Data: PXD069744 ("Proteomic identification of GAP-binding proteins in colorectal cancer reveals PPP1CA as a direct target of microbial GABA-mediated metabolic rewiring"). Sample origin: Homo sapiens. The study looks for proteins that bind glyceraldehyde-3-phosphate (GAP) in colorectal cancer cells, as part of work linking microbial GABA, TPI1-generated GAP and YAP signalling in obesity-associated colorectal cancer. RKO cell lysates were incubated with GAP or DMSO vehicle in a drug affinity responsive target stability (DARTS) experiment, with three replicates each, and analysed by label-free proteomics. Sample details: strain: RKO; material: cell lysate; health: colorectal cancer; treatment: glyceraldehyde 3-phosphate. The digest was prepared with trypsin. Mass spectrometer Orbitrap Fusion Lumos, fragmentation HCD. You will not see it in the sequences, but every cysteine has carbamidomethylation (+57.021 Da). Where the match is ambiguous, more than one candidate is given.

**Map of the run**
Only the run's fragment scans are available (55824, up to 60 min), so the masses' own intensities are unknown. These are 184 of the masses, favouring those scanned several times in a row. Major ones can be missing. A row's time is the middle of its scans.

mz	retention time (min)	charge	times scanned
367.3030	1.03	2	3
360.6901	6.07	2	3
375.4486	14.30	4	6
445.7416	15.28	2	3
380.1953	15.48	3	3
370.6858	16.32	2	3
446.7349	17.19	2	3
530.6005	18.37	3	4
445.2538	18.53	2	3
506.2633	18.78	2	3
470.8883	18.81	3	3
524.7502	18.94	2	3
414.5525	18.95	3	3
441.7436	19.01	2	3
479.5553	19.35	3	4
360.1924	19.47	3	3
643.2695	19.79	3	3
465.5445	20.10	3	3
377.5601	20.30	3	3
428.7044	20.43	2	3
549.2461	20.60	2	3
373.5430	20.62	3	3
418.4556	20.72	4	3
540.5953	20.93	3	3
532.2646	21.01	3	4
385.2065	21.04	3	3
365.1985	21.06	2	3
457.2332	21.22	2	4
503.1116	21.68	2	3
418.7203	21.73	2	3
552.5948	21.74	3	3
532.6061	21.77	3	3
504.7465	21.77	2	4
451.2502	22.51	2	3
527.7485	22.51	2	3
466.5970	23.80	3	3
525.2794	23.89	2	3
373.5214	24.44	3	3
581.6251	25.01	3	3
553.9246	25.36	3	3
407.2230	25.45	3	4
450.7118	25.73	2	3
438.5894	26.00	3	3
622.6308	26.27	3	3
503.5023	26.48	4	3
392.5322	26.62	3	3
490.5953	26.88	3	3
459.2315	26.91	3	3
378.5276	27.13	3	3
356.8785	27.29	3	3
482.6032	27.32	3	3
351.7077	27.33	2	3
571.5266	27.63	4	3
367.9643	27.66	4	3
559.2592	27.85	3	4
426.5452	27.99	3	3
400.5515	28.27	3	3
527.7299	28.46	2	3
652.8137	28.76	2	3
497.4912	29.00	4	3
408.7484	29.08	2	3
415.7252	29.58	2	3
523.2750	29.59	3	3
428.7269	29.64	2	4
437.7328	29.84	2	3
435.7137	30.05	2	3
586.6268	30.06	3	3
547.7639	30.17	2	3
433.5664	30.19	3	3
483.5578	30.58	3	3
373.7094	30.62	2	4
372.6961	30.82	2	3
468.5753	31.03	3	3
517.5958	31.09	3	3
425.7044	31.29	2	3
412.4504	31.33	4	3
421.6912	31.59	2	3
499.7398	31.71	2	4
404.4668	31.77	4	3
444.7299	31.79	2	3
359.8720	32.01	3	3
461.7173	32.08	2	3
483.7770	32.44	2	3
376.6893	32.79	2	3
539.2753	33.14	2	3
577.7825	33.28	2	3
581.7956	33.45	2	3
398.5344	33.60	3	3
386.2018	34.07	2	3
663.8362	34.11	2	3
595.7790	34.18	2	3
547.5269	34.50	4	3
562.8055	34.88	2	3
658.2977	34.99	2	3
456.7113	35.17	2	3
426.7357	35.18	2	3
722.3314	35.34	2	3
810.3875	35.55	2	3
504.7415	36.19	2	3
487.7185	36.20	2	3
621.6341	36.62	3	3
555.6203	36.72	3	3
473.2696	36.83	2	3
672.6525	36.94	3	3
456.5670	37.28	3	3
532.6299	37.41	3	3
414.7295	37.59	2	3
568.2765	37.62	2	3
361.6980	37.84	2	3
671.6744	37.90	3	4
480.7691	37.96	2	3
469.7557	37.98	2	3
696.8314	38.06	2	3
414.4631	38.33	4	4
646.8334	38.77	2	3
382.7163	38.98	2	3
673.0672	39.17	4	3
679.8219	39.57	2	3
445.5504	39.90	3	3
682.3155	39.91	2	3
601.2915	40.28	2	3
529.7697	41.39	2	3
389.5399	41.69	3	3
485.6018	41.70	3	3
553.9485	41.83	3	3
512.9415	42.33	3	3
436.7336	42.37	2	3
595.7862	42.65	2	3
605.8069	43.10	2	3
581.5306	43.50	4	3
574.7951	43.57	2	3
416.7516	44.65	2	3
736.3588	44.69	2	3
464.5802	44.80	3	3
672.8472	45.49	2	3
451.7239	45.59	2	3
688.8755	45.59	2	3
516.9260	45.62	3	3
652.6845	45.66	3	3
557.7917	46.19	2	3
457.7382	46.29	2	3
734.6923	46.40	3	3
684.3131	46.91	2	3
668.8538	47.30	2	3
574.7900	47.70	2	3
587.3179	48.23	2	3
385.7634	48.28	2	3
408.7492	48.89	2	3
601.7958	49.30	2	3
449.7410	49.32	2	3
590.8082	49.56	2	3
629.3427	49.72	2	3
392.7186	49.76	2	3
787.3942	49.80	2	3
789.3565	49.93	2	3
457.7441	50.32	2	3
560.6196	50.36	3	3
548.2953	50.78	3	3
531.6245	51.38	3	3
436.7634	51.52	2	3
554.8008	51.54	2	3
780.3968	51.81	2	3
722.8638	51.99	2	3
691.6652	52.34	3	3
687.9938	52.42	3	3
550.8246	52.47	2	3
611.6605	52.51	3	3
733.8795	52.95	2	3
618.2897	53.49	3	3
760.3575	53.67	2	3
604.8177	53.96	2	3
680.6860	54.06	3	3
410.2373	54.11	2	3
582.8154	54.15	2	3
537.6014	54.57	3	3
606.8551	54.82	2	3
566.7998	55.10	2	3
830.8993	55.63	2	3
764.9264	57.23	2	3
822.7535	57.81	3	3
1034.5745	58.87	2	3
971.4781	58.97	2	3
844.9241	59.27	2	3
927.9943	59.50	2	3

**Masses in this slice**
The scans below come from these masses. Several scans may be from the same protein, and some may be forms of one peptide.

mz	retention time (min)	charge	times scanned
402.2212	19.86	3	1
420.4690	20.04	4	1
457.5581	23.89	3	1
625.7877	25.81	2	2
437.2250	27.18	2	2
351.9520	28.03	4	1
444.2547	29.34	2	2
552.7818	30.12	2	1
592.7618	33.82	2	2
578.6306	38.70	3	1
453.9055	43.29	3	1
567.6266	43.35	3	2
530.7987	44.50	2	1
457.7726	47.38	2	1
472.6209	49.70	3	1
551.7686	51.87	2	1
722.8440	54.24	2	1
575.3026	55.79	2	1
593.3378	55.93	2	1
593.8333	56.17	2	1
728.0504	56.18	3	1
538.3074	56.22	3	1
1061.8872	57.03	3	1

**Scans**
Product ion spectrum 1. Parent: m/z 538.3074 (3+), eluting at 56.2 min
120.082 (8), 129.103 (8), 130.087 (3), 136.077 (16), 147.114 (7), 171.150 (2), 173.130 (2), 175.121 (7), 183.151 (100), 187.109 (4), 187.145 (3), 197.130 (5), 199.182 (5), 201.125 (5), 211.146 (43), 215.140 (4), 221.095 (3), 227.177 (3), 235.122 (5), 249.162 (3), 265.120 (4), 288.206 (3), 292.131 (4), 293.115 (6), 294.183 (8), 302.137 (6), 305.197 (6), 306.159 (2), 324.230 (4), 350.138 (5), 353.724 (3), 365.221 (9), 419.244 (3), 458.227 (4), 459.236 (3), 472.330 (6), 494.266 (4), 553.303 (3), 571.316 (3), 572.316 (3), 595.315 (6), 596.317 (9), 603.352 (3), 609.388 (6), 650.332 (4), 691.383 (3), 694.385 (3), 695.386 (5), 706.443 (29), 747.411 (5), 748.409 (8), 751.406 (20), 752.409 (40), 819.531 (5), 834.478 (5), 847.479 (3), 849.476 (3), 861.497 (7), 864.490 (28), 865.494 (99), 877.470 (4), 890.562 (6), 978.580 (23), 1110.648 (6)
Best candidate: PIYEGYALPHAILR
Match confidence: 99%
From: Actin, cytoplasmic 2 (ACTG1, P63261) (or a close relative)
Assignments:
m/z 136.077: imm. Y
m/z 175.121: y1
m/z 183.151: a2
m/z 211.146: b2
m/z 288.206: y2
m/z 292.131: int. GYA
m/z 305.197: y5 2+
m/z 306.159: int. PHA
m/z 350.138: int. YEG
m/z 353.724: y6 2+
m/z 419.244: int. ALPH
m/z 472.330: y4
m/z 609.388: y5
m/z 706.443: y6
m/z 819.531: y7
m/z 890.562: y8
m/z 1110.648: y10

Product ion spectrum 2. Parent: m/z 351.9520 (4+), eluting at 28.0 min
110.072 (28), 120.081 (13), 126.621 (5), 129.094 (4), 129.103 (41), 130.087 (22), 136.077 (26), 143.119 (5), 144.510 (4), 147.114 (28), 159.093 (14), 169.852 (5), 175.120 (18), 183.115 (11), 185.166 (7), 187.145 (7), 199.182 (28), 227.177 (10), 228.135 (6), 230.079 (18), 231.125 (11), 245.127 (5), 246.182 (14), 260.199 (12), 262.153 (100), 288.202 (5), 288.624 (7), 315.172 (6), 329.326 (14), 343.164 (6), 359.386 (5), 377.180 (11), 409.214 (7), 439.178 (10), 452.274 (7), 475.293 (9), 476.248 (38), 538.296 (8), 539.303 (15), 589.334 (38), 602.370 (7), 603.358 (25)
Best candidate: unidentified

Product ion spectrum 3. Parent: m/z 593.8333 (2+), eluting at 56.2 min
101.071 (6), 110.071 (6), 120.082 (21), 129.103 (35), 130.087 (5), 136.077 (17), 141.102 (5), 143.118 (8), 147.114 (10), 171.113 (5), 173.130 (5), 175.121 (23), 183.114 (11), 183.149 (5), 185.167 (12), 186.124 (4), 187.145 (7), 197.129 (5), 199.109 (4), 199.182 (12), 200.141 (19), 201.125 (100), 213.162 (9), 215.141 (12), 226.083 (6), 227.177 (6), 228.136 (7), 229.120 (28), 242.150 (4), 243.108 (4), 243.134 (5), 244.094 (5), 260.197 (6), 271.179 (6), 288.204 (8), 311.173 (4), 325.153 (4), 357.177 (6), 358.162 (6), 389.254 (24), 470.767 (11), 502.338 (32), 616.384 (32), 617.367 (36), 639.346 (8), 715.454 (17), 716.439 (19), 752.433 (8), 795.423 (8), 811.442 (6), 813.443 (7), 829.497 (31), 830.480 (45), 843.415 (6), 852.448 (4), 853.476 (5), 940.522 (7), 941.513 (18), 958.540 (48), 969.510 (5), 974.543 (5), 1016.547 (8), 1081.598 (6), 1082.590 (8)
Best candidate: DLQNVN(deam)ITLR
Match confidence: 60%
Other candidates: DLQN(deam)VNITLR [25%]; DLQ(deam)NVNITLR [15%]
From: Prohibitin 1 (PHB1, P35232)
Assignments under the best match:
m/z 101.071: imm. Q
m/z 175.121: y1
m/z 187.145: int. IT-CO
m/z 197.129: int. IT-H2O
m/z 201.125: a2
m/z 215.141: int. IT
m/z 229.120: b2
m/z 242.150: int. LQ
m/z 243.108: int. QN
m/z 271.179: y2-NH3
m/z 288.204: y2
m/z 357.177: b3
m/z 389.254: y3
m/z 470.767: y8-H2O 2+
m/z 502.338: y4
m/z 617.367: y5
m/z 716.439: y6
m/z 830.480: y7
m/z 940.522: y8-H2O
m/z 941.513: y8-NH3
m/z 958.540: y8

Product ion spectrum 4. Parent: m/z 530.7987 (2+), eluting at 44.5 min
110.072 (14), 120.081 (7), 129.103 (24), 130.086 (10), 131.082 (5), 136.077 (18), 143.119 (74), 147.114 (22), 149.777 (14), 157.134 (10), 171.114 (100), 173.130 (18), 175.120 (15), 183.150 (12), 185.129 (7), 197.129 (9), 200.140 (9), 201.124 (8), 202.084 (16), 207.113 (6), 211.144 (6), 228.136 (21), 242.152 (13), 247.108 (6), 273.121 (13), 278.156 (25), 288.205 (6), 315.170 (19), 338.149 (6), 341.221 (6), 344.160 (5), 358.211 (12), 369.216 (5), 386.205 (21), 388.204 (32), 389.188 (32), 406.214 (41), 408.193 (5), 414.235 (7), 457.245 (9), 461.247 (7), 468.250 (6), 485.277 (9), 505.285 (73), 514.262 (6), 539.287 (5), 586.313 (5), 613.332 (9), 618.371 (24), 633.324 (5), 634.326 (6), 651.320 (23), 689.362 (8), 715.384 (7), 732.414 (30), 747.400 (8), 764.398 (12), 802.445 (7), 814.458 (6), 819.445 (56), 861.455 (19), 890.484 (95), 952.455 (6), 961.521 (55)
Best candidate: VAASNIVQMK
Match confidence: 99%
From: Proteasome subunit beta type-2 (PSMB2, P49721)
Assignments:
m/z 129.103: y1-H2O
m/z 130.086: y1-NH3
m/z 143.119: a2
m/z 147.114: y1
m/z 171.114: b2
m/z 200.140: int. NI-CO
m/z 202.084: int. SN
m/z 228.136: int. NI
m/z 242.152: b3
m/z 273.121: int. ASN
m/z 278.156: y2
m/z 315.170: int. SNI
m/z 341.221: int. IVQ
m/z 344.160: int. AASN
m/z 386.205: int. ASNI
m/z 388.204: y3-H2O
m/z 389.188: y3-NH3
m/z 406.214: y3
m/z 414.235: int. SNIV
m/z 505.285: y4
m/z 539.287: b6-NH3
m/z 618.371: y5
m/z 715.384: y6-NH3
m/z 732.414: y6
m/z 819.445: y7
m/z 890.484: y8
m/z 961.521: y9

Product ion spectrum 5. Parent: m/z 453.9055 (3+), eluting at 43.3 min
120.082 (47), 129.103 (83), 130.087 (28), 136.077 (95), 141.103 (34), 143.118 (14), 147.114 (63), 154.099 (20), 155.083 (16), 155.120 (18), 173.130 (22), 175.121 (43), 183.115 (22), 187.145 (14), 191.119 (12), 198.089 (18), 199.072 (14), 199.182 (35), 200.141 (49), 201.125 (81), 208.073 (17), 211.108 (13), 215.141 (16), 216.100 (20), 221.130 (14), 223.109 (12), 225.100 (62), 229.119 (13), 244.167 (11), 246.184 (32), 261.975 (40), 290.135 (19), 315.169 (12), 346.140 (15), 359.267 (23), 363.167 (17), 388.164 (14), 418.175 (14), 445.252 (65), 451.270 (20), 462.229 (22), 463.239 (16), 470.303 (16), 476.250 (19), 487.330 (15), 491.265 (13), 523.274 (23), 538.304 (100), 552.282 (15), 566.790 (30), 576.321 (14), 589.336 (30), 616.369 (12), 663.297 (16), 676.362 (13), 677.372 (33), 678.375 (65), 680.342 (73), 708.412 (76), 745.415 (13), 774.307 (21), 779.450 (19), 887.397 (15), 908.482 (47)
Best candidate: NISHYEEQLVK
Match confidence: 99%
From: cAMP-dependent protein kinase type II-alpha regulatory subunit (PRKAR2A, P13861)
Assignments:
m/z 129.103: y1-H2O
m/z 130.087: y1-NH3
m/z 136.077: imm. Y
m/z 147.114: y1
m/z 200.141: a2
m/z 211.108: b2-NH3
m/z 244.167: y4 2+
m/z 246.184: y2
m/z 315.169: b3
m/z 359.267: y3
m/z 388.164: int. SHY
m/z 470.303: y4-NH3
m/z 487.330: y4
m/z 523.274: y8 2+
m/z 566.790: y9 2+
m/z 616.369: y5
m/z 745.415: y6
m/z 908.482: y7
Likely also present: QAGLSYIR, 2+, precursor 454.26. Ions: y1 175.121, y3 451.270, y4 538.304, y6 708.412, y7 779.450

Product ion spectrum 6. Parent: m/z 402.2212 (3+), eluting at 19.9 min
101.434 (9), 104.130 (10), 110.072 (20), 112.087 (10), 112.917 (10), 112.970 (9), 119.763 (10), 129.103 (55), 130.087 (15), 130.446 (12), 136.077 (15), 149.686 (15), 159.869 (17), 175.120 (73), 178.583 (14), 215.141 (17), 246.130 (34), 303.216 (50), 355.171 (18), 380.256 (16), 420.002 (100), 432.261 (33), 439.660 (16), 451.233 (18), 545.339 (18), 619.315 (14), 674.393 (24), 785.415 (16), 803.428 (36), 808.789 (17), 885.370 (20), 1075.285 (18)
Best candidate: KCLEELQ(deam)KR
Match confidence: 99%
From: Proteasome subunit beta type-2 (PSMB2, P49721)
Assignments:
m/z 112.087: imm. R-NH3
m/z 175.120: y1
m/z 303.216: y2
m/z 432.261: y3
m/z 545.339: y4
m/z 674.393: y5
m/z 785.415: y6-H2O
m/z 803.428: y6

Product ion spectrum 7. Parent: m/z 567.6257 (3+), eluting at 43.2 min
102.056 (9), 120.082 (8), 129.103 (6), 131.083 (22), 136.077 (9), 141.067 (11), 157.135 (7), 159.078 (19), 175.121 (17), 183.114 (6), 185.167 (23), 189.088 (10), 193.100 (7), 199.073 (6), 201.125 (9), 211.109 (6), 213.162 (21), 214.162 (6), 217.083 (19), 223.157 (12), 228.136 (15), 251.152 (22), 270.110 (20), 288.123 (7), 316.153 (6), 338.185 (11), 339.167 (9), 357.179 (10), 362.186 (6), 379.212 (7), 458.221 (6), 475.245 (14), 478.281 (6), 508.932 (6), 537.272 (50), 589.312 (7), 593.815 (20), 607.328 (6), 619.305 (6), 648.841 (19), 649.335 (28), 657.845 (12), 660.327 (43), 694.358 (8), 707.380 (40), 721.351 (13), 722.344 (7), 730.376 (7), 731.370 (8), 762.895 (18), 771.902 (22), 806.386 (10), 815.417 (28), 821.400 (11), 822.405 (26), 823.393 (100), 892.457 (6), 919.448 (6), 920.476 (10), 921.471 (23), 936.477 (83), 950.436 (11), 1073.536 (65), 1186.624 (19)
Best candidate: ASEVQLHLYGQHYR
Match confidence: 99%
From: Ectonucleoside triphosphate diphosphohydrolase 2 (ENTPD2, Q9Y5L3)
Assignments:
m/z 102.056: imm. E
m/z 131.083: a2
m/z 136.077: imm. Y
m/z 141.067: b2-H2O
m/z 159.078: b2
m/z 175.121: y1
m/z 189.088: int. SE-CO
m/z 199.073: int. SE-H2O
m/z 217.083: int. SE
m/z 223.157: int. LH-CO
m/z 228.136: int. VQ
m/z 251.152: int. LH
m/z 270.110: b3-H2O
m/z 288.123: b3
m/z 316.153: int. SEV
m/z 338.185: y2
m/z 339.167: int. EVQ-H2O
m/z 357.179: int. EVQ
m/z 379.212: int. QLH
m/z 458.221: y3-NH3
m/z 475.245: y3
m/z 478.281: int. VQLH
m/z 537.272: y8 2+
m/z 593.815: y9 2+
m/z 649.335: y10-NH3 2+
m/z 657.845: y10 2+
m/z 660.327: y5
m/z 707.380: y11 2+
m/z 762.895: y12-H2O 2+
m/z 771.902: y12 2+
m/z 815.417: y13 2+
m/z 823.393: y6
m/z 919.448: y7-NH3
m/z 936.477: y7
m/z 1073.536: y8
m/z 1186.624: y9

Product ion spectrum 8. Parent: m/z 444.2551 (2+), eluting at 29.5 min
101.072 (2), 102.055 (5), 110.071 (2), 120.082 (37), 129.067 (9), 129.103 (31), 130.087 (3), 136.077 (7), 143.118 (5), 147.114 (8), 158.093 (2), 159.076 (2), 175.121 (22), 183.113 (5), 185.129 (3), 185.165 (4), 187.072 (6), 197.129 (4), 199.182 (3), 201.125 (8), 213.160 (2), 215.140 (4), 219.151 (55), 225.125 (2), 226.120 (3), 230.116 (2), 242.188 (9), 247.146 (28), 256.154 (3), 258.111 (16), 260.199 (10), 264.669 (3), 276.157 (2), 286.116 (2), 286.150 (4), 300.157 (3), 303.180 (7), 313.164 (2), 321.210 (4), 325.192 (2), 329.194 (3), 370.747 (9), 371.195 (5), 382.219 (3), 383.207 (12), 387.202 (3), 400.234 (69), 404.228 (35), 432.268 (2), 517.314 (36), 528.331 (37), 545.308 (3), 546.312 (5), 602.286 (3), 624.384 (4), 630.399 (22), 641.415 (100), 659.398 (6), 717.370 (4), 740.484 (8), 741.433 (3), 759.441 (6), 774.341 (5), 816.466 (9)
Best candidate: AGELITQR
Match confidence: 99%
From: Prohibitin 1 (PHB1, P35232)
Assignments:
m/z 101.072: a2
m/z 102.055: imm. E
m/z 129.067: b2
m/z 158.093: y1-NH3
m/z 175.121: y1
m/z 230.116: a3
m/z 258.111: b3
m/z 286.150: y2-NH3
m/z 300.157: int. GEL
m/z 303.180: y2
m/z 371.195: b4
m/z 387.202: y3-NH3
m/z 404.228: y3
m/z 517.314: y4
m/z 630.399: y5
m/z 741.433: y6-H2O
m/z 759.441: y6
m/z 816.466: y7

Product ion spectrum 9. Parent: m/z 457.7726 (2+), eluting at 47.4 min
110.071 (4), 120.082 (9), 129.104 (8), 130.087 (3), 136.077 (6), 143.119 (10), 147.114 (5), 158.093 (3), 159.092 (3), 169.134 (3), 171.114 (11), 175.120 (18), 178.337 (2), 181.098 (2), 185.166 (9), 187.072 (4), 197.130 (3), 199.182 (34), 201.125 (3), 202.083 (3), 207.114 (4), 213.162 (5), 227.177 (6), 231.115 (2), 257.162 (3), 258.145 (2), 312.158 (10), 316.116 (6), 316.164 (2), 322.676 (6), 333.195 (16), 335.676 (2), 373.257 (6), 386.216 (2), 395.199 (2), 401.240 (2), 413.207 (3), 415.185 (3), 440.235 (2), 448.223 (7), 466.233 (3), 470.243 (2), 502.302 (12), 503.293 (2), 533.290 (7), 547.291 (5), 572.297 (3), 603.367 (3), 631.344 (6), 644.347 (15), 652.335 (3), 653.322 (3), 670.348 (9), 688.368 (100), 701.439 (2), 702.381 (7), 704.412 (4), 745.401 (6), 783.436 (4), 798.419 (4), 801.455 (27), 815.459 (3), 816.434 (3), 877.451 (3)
Best candidate: LLGEEVVR
Match confidence: 99%
From: Telomere length regulation protein TEL2 homolog (TELO2, Q9Y4R8)
Assignments:
m/z 143.119: int. LG-CO
m/z 158.093: y1-NH3
m/z 171.114: int. LG
m/z 175.120: y1
m/z 187.072: int. GE
m/z 199.182: a2
m/z 227.177: b2
m/z 257.162: y2-NH3
m/z 316.116: int. GEE
m/z 373.257: y3
m/z 415.185: int. GEEV
m/z 502.302: y4
m/z 631.344: y5
m/z 688.368: y6
m/z 783.436: y7-H2O
m/z 801.455: y7

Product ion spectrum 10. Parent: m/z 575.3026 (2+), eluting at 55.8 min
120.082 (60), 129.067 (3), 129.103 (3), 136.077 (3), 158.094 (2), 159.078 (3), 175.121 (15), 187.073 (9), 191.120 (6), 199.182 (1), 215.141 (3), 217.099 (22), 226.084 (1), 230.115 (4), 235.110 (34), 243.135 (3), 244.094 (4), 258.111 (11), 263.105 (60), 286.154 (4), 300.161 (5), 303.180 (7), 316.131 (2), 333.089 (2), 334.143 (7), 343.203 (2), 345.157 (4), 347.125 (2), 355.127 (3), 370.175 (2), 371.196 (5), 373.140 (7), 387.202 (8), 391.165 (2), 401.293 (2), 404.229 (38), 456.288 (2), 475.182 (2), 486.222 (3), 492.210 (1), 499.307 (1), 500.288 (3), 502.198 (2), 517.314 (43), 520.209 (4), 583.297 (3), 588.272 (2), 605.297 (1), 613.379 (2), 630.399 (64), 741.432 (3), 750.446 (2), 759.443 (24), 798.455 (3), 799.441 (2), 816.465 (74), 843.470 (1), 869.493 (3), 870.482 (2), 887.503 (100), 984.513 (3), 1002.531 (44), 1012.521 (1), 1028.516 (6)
Compared with scan 8, the neutral mass is about 262.09 Da heavier. The peaks in common include that scan's y1, y2, y3, y4, y5, y6 and y7. Moved by the same mass: that scan's b2 to 391.165 (b4 here), b3 to 520.209 (b5 here).
Best candidate: FDAGELITQR
Match confidence: 99%
From: Prohibitin 1 (PHB1, P35232)
Assignments:
m/z 120.082: imm. F
m/z 129.067: int. AG
m/z 158.094: y1-NH3
m/z 159.078: int. DA-CO
m/z 175.121: y1
m/z 187.073: int. DA
m/z 215.141: int. IT
m/z 230.115: int. TQ
m/z 235.110: a2
m/z 243.135: int. EL
m/z 244.094: int. DAG
m/z 258.111: int. AGE
m/z 263.105: b2
m/z 286.154: y2-NH3
m/z 300.161: int. GEL
m/z 303.180: y2
m/z 316.131: b3-H2O
m/z 334.143: b3
m/z 343.203: int. ITQ
m/z 371.196: int. AGEL
m/z 373.140: int. DAGE
m/z 387.202: y3-NH3
m/z 391.165: b4
m/z 404.229: y3
m/z 456.288: int. LITQ
m/z 492.210: a5
m/z 499.307: y4-H2O
m/z 500.288: y4-NH3
m/z 502.198: b5-H2O
m/z 517.314: y4
m/z 520.209: b5
m/z 613.379: y5-NH3
m/z 630.399: y5
m/z 741.432: y6-H2O
m/z 759.443: y6
m/z 798.455: y7-H2O
m/z 799.441: y7-NH3
m/z 816.465: y7
m/z 869.493: y8-H2O
m/z 870.482: y8-NH3
m/z 887.503: y8
m/z 984.513: y9-H2O
m/z 1002.531: y9

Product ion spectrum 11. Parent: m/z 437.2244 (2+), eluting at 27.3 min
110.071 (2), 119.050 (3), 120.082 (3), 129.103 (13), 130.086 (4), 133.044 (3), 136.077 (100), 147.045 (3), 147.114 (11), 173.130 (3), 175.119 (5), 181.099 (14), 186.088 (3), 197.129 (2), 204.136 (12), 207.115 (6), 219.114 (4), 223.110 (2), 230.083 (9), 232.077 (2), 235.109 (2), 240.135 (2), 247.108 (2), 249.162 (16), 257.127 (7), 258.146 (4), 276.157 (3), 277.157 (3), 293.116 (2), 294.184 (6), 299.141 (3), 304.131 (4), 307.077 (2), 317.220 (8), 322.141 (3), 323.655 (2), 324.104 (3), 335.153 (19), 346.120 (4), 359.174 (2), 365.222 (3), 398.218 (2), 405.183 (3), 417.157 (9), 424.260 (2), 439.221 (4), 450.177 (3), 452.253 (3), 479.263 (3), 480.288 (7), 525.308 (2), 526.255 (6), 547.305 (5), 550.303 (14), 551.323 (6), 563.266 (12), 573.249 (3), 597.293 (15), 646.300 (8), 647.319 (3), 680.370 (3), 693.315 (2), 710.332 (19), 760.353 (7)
Best candidate: LYASYEK
Match confidence: 99%
From: Ribonucleoside-diphosphate reductase large subunit (RRM1, P23921)
Assignments:
m/z 129.103: y1-H2O
m/z 130.086: y1-NH3
m/z 136.077: imm. Y
m/z 147.114: y1
m/z 249.162: a2
m/z 258.146: y2-H2O
m/z 276.157: y2
m/z 277.157: b2
m/z 304.131: int. YAS-H2O
m/z 322.141: int. YAS
m/z 439.221: y3
m/z 526.255: y4
m/z 597.293: y5
m/z 760.353: y6
Likely also present: YCANAFK, 2+, precursor 437.20. Ions: y2 294.184, b2 324.104, y3 365.222, y4 479.263, y5 550.303, y6 710.332

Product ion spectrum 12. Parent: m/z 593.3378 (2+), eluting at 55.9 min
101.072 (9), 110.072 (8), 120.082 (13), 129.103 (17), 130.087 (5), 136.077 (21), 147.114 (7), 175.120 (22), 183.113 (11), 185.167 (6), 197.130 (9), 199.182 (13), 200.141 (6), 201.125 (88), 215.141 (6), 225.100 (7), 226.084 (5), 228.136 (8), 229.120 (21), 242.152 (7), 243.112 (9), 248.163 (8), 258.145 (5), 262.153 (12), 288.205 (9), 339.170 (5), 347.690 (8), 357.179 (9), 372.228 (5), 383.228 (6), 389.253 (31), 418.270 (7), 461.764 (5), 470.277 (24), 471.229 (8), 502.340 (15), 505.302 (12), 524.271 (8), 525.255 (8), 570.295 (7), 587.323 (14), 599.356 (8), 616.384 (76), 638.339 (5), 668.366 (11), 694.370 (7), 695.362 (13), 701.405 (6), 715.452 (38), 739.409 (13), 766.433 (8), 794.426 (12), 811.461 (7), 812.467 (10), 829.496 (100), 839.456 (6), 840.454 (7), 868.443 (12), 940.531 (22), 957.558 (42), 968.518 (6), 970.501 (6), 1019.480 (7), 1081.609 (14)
Best candidate: DLQNVNITLR
Match confidence: 99%
From: Prohibitin 1 (PHB1, P35232)
Assignments:
m/z 101.072: imm. Q
m/z 175.120: y1
m/z 197.130: int. IT-H2O
m/z 200.141: int. NI-CO
m/z 201.125: a2
m/z 215.141: int. IT
m/z 228.136: int. NI
m/z 229.120: b2
m/z 242.152: int. LQ
m/z 243.112: int. QN
m/z 288.205: y2
m/z 339.170: b3-H2O
m/z 357.179: b3
m/z 372.228: y3-NH3
m/z 389.253: y3
m/z 470.277: y8-H2O 2+
m/z 471.229: b4
m/z 502.340: y4
m/z 570.295: b5
m/z 599.356: y5-NH3
m/z 616.384: y5
m/z 715.452: y6
m/z 812.467: y7-NH3
m/z 829.496: y7
m/z 940.531: y8-NH3
m/z 957.558: y8

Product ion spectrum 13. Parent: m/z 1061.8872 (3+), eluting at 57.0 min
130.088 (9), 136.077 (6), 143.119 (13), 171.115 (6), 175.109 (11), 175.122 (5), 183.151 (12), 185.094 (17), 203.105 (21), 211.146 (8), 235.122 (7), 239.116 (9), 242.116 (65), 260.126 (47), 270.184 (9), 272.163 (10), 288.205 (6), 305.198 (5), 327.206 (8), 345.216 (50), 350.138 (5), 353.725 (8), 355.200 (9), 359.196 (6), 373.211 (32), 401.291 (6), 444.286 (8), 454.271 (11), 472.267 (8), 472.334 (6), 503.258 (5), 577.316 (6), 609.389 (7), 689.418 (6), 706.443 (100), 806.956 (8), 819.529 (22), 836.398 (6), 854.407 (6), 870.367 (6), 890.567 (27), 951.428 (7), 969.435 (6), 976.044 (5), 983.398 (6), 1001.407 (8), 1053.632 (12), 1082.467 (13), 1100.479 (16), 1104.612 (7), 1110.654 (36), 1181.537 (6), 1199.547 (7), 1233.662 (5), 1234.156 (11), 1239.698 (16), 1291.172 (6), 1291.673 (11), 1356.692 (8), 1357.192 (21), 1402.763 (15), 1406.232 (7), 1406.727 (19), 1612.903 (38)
Compared with scan 1, the neutral mass is about 1570.74 Da heavier. Recurring here: scan 1's y4, y5, y5 2+, y6, y6 2+, y7, y8 and y10.
Best candidate: TTGIVMDSGDGVTHTVPIYEGYALPHAILR
Match confidence: 99%
From: Actin, cytoplasmic 2 (ACTG1, P63261) (or a close relative)
Assignments:
m/z 136.077: imm. Y
m/z 143.119: int. GI-CO
m/z 171.115: int. GI
m/z 175.109: a2
m/z 175.122: y1
m/z 183.151: int. PI-CO
m/z 185.094: b2-H2O
m/z 203.105: b2
m/z 211.146: int. PI
m/z 235.122: int. PH
m/z 239.116: int. TH
m/z 242.116: b3-H2O
m/z 260.126: b3
m/z 270.184: int. GIV
m/z 272.163: int. TGI
m/z 288.205: y2
m/z 305.198: y5 2+
m/z 345.216: y6-NH3 2+
m/z 350.138: int. YEG
m/z 353.725: y6 2+
m/z 355.200: b4-H2O
m/z 373.211: b4
m/z 401.291: y3
m/z 454.271: b5-H2O
m/z 472.334: y4
m/z 503.258: int. PIYE
m/z 609.389: y5
m/z 689.418: y6-NH3
m/z 706.443: y6
m/z 806.956: y14 2+
m/z 819.529: y7
m/z 890.567: y8
m/z 1053.632: y9
m/z 1110.654: y10
m/z 1233.662: y23 2+
m/z 1234.156: y23 2+ isotope
m/z 1239.698: y11
m/z 1291.172: y24 2+
m/z 1291.673: y24 2+ isotope
m/z 1356.692: y25 2+
m/z 1357.192: y25 2+ isotope
m/z 1402.763: y12
m/z 1406.232: y26 2+
m/z 1406.727: y26 2+ isotope
m/z 1612.903: y14

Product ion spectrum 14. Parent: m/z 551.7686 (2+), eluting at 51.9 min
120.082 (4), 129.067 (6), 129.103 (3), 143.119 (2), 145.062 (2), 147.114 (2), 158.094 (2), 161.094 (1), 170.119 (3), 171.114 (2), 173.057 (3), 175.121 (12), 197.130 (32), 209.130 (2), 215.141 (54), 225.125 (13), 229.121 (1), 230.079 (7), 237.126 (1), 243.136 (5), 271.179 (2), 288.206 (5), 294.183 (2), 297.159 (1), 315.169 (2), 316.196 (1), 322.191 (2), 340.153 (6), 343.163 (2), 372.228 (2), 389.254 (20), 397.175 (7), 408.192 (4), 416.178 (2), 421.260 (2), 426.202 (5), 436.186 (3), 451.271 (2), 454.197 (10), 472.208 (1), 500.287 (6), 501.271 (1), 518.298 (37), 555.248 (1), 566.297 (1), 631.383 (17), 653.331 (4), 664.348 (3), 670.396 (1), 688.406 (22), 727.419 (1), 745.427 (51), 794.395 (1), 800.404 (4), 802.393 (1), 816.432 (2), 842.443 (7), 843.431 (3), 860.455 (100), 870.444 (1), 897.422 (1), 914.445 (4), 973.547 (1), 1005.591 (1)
Best candidate: TSNFSDYIR
Match confidence: 90%
From: Ubiquitin-like modifier-activating enzyme 1 (UBA1, P22314)
Assignments:
m/z 120.082: imm. F
m/z 158.094: y1-NH3
m/z 161.094: a2
m/z 175.121: y1
m/z 271.179: y2-NH3
m/z 288.206: y2
m/z 451.271: y3
m/z 566.297: y4
m/z 653.331: y5
m/z 800.404: y6
m/z 897.422: y7-NH3
m/z 914.445: y7

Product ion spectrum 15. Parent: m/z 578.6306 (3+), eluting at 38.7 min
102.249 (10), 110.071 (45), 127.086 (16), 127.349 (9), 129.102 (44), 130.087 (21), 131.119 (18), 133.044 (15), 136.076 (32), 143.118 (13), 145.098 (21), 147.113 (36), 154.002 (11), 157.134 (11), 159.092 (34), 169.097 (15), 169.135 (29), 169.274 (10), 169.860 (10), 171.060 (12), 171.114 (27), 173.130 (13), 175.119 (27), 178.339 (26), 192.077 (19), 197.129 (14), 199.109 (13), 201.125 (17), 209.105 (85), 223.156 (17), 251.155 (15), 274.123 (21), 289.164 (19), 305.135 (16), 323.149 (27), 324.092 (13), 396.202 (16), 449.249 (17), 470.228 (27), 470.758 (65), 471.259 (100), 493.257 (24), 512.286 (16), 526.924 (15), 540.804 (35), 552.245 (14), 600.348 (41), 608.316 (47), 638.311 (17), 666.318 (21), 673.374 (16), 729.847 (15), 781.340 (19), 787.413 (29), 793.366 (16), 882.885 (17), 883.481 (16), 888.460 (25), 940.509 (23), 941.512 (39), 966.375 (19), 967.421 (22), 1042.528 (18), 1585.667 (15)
Best candidate: unidentified

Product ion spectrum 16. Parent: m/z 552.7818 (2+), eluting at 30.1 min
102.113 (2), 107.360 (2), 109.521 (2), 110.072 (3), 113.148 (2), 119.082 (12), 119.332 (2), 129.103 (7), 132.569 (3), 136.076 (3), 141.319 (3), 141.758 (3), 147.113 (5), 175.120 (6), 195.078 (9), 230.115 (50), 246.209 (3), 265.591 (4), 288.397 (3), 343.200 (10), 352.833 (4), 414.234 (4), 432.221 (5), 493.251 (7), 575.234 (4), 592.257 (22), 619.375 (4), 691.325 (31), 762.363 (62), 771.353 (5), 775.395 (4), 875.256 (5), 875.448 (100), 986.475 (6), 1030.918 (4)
Best candidate: TQLAVCQQ(deam)R
Match confidence: 60%
Other candidates: TQLAVCQ(deam)QR [40%]
From: Peptidyl-prolyl cis-trans isomerase FKBP4 (FKBP4, Q02790)
Assignments under the best match:
m/z 175.120: y1
m/z 230.115: b2
m/z 343.200: b3
m/z 414.234: b4
m/z 432.221: y3
m/z 575.234: y4-NH3
m/z 592.257: y4
m/z 691.325: y5
m/z 762.363: y6
m/z 875.448: y7
m/z 986.475: y8-NH3

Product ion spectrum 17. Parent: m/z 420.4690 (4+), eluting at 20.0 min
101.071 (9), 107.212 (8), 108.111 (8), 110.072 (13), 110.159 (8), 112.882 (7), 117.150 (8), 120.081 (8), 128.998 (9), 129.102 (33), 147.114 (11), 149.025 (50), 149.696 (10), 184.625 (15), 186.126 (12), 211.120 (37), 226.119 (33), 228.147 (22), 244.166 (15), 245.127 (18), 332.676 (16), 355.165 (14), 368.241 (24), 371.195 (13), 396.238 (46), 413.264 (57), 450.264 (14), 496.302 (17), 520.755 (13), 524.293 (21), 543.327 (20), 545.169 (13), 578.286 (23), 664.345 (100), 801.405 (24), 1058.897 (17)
Best candidate: ARPAQPQEHPFASSR
Match confidence: 90%
From: Protein transport protein Sec23B (SEC23B, Q15437)
Assignments:
m/z 101.071: imm. Q
m/z 110.072: imm. H
m/z 120.081: imm. F
m/z 211.120: b2-NH3
m/z 226.119: int. QP
m/z 228.147: b2
m/z 245.127: y2-NH3
m/z 332.676: y6 2+
m/z 355.165: int. PQE
m/z 368.241: a4
m/z 396.238: b4
m/z 496.302: a5
m/z 520.755: y9-H2O 2+
m/z 524.293: b5
m/z 578.286: y10 2+
m/z 664.345: y6
m/z 801.405: y7

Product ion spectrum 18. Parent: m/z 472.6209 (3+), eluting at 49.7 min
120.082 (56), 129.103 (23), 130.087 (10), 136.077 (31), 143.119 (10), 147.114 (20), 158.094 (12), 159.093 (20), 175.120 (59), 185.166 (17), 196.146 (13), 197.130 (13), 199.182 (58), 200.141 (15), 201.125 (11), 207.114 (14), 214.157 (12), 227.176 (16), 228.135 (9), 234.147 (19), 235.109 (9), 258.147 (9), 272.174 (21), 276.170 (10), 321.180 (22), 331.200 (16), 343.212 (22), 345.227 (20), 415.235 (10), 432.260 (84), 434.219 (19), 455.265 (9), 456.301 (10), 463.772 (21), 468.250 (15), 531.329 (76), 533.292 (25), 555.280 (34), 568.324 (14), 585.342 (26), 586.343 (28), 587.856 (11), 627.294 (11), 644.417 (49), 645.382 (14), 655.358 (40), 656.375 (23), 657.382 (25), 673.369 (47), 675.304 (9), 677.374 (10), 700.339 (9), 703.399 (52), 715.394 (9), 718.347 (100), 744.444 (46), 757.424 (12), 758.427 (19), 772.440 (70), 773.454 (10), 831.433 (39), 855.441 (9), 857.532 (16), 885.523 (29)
Best candidate: RLQTSSVLVSGLR
Match confidence: 99%
From: Ubiquitin-like modifier-activating enzyme 1 (UBA1, P22314)
Assignments:
m/z 158.094: y1-NH3
m/z 175.120: y1
m/z 258.147: int. SGL
m/z 345.227: y3
m/z 415.235: y4-NH3
m/z 432.260: y4
m/z 531.329: y5
m/z 568.324: b5-H2O
m/z 644.417: y6
m/z 655.358: b6-H2O
m/z 673.369: b6
m/z 744.444: a7
m/z 772.440: b7
m/z 857.532: a8
m/z 885.523: b8

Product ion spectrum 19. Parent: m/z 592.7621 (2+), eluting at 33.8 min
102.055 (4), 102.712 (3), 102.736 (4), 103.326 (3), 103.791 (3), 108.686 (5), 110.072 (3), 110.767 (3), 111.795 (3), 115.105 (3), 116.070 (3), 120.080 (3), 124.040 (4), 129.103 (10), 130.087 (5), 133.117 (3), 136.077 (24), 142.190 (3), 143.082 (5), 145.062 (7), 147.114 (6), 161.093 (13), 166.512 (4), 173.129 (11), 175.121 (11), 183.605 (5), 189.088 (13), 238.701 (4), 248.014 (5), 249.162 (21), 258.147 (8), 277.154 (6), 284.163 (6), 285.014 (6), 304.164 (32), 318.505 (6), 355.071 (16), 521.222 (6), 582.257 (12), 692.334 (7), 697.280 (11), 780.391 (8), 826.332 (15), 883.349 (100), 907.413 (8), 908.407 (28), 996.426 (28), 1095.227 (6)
Best candidate: TSIGEDYDER
Match confidence: 99%
From: Prohibitin 1 (PHB1, P35232)
Assignments:
m/z 102.055: imm. E
m/z 136.077: imm. Y
m/z 161.093: a2
m/z 175.121: y1
m/z 189.088: b2
m/z 258.147: int. SIG
m/z 284.163: b3-H2O
m/z 304.164: y2
m/z 582.257: y4
m/z 697.280: y5
m/z 826.332: y6
m/z 883.349: y7
m/z 996.426: y8

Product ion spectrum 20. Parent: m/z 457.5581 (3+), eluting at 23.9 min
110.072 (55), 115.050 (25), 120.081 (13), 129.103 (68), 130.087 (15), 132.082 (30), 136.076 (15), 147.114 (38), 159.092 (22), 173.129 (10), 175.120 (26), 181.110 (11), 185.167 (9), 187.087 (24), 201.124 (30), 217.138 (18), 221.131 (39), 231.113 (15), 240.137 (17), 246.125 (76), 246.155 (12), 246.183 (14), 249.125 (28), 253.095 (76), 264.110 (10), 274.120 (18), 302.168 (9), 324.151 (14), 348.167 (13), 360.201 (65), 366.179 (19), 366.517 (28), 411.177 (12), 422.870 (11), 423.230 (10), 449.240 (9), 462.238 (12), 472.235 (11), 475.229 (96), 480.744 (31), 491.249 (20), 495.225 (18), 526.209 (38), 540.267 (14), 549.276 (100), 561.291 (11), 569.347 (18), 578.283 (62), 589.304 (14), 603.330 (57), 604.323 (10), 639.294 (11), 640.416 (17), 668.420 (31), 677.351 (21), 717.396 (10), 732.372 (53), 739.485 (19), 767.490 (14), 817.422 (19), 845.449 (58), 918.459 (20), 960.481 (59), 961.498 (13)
Best candidate: SWHDIEKDNAR
Match confidence: 99%
From: Protein transport protein Sec23B (SEC23B, Q15437)
Assignments:
m/z 110.072: imm. H
m/z 159.092: imm. W
m/z 175.120: y1
m/z 246.125: a2
m/z 246.155: y2
m/z 253.095: int. HD
m/z 274.120: b2
m/z 302.168: y5 2+
m/z 360.201: y3
m/z 366.179: int. HDI
m/z 366.517: y9 3+
m/z 411.177: b3
m/z 423.230: y7 2+
m/z 472.235: y8-NH3 2+
m/z 475.229: y4
m/z 480.744: y8 2+
m/z 495.225: int. HDIE
m/z 526.209: b4
m/z 540.267: y9-H2O 2+
m/z 549.276: y9 2+
m/z 603.330: y5
m/z 639.294: b5
m/z 732.372: y6
m/z 845.449: y7
m/z 960.481: y8

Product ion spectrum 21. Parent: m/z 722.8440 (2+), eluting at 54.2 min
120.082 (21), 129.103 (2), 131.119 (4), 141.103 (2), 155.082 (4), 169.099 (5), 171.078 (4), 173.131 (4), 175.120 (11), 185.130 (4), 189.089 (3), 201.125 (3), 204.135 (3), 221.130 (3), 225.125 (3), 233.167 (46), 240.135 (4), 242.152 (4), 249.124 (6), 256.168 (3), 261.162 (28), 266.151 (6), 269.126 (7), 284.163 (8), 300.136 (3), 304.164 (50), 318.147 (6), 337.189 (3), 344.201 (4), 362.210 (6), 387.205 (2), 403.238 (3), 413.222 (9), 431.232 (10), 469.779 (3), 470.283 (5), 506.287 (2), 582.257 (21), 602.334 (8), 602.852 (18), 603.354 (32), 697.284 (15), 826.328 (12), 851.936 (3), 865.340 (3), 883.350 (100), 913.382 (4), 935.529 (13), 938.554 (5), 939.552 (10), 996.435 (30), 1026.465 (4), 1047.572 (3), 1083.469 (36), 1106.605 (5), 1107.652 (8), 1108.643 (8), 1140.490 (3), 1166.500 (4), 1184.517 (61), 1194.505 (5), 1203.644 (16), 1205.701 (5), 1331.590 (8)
Compared with scan 19, this peptide measures about 260.16 Da heavier. Shared peaks include that scan's y1, y2, y4, y5, y6, y7 and y8.
Best candidate: IFTSIGEDYDER
Match confidence: 90%
From: Prohibitin 1 (PHB1, P35232)
Assignments:
m/z 120.082: imm. F
m/z 171.078: int. TS-H2O
m/z 173.131: int. SI-CO
m/z 175.120: y1
m/z 189.089: int. TS
m/z 201.125: int. SI
m/z 221.130: int. FT-CO
m/z 233.167: a2
m/z 249.124: int. FT
m/z 261.162: b2
m/z 304.164: y2
m/z 344.201: b3-H2O
m/z 362.210: b3
m/z 431.232: b4-H2O
m/z 582.257: y4
m/z 697.284: y5
m/z 826.328: y6
m/z 865.340: y7-H2O
m/z 883.350: y7
m/z 996.435: y8
m/z 1083.469: y9
m/z 1166.500: y10-H2O
m/z 1184.517: y10
m/z 1331.590: y11

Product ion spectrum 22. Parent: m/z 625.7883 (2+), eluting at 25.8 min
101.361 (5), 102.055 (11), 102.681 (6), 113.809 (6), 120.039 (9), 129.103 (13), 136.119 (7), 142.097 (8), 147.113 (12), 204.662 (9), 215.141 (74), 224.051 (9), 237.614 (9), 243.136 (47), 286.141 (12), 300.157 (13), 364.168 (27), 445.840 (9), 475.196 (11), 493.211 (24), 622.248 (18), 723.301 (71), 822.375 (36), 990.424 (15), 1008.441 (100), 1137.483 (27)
Best candidate: LEGEVTEECGK
Match confidence: 99%
From: Poly(U)-binding-splicing factor PUF60 (PUF60, Q9UHX1)
Assignments:
m/z 102.055: imm. E
m/z 129.103: y1-H2O
m/z 147.113: y1
m/z 215.141: a2
m/z 243.136: b2
m/z 286.141: int. GEV
m/z 300.157: b3
m/z 364.168: y3
m/z 475.196: y4-H2O
m/z 493.211: y4
m/z 622.248: y5
m/z 723.301: y6
m/z 822.375: y7
m/z 990.424: y9-H2O
m/z 1008.441: y9
m/z 1137.483: y10

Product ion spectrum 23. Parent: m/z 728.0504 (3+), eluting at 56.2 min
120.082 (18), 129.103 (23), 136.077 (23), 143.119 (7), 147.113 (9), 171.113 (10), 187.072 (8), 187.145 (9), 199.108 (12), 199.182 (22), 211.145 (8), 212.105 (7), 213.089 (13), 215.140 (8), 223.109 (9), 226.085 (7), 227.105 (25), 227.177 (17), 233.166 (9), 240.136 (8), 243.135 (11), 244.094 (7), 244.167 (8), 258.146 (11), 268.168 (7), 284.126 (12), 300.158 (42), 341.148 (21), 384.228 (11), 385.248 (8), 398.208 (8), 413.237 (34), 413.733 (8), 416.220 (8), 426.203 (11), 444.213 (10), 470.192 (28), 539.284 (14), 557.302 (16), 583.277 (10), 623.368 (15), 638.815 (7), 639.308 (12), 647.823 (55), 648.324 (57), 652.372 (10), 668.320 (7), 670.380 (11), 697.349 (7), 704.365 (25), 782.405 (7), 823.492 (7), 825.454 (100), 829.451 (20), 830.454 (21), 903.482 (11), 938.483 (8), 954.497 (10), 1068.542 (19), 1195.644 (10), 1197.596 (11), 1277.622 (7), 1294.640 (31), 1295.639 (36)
Best candidate: unknown

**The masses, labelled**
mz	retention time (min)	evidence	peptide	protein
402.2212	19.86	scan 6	KCLEELQ(deam)KR	PSMB2
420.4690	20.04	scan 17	ARPAQPQEHPFASSR	SEC23B
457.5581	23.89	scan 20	SWHDIEKDNAR	SEC23B
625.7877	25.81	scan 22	LEGEVTEECGK	PUF60
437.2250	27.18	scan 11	LYASYEK	RRM1
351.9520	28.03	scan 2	unknown	-
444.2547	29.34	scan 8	AGELITQR	PHB1
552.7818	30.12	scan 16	TQLAVCQQ(deam)R (site uncertain)	FKBP4
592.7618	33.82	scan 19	TSIGEDYDER	PHB1
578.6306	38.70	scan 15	unknown	-
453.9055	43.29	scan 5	NISHYEEQLVK	PRKAR2A
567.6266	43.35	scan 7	ASEVQLHLYGQHYR	ENTPD2
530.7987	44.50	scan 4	VAASNIVQMK	PSMB2
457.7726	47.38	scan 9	LLGEEVVR	TELO2
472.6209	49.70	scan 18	RLQTSSVLVSGLR	UBA1
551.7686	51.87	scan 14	TSNFSDYIR	UBA1
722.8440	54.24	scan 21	IFTSIGEDYDER	PHB1
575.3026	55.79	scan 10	FDAGELITQR	PHB1
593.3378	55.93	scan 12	DLQNVNITLR	PHB1
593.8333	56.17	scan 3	DLQNVN(deam)ITLR (site uncertain)	PHB1
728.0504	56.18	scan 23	unknown	-
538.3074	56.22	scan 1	PIYEGYALPHAILR	ACTG1 (or a close relative)
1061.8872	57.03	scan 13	TTGIVMDSGDGVTHTVPIYEGYALPHAILR	ACTG1 (or a close relative)

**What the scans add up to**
- Scans 1 and 13: 2 peptides of Actin, cytoplasmic 2 (ACTG1, P63261). These scans cover residues 148-177 of its 375 residues. Each could also come from a close relative.
- Scans 3, 8, 10, 12, 19 and 21: 5 peptides of Prohibitin 1 (PHB1, P35232). These scans cover residues 84-93, 106-117 and 134-143 of its 272 residues.
- Scans 4 and 6: 2 peptides of Proteasome subunit beta type-2 (PSMB2, P49721). These scans cover residues 20-29 and 162-170 of its 201 residues.
- Scans 14 and 18: 2 peptides of Ubiquitin-like modifier-activating enzyme 1 (UBA1, P22314). These scans cover residues 69-81 and 280-288 of its 1058 residues.
- Scans 17 and 20: 2 peptides of Protein transport protein Sec23B (SEC23B, Q15437). These scans cover residues 216-230 and 314-324 of its 767 residues.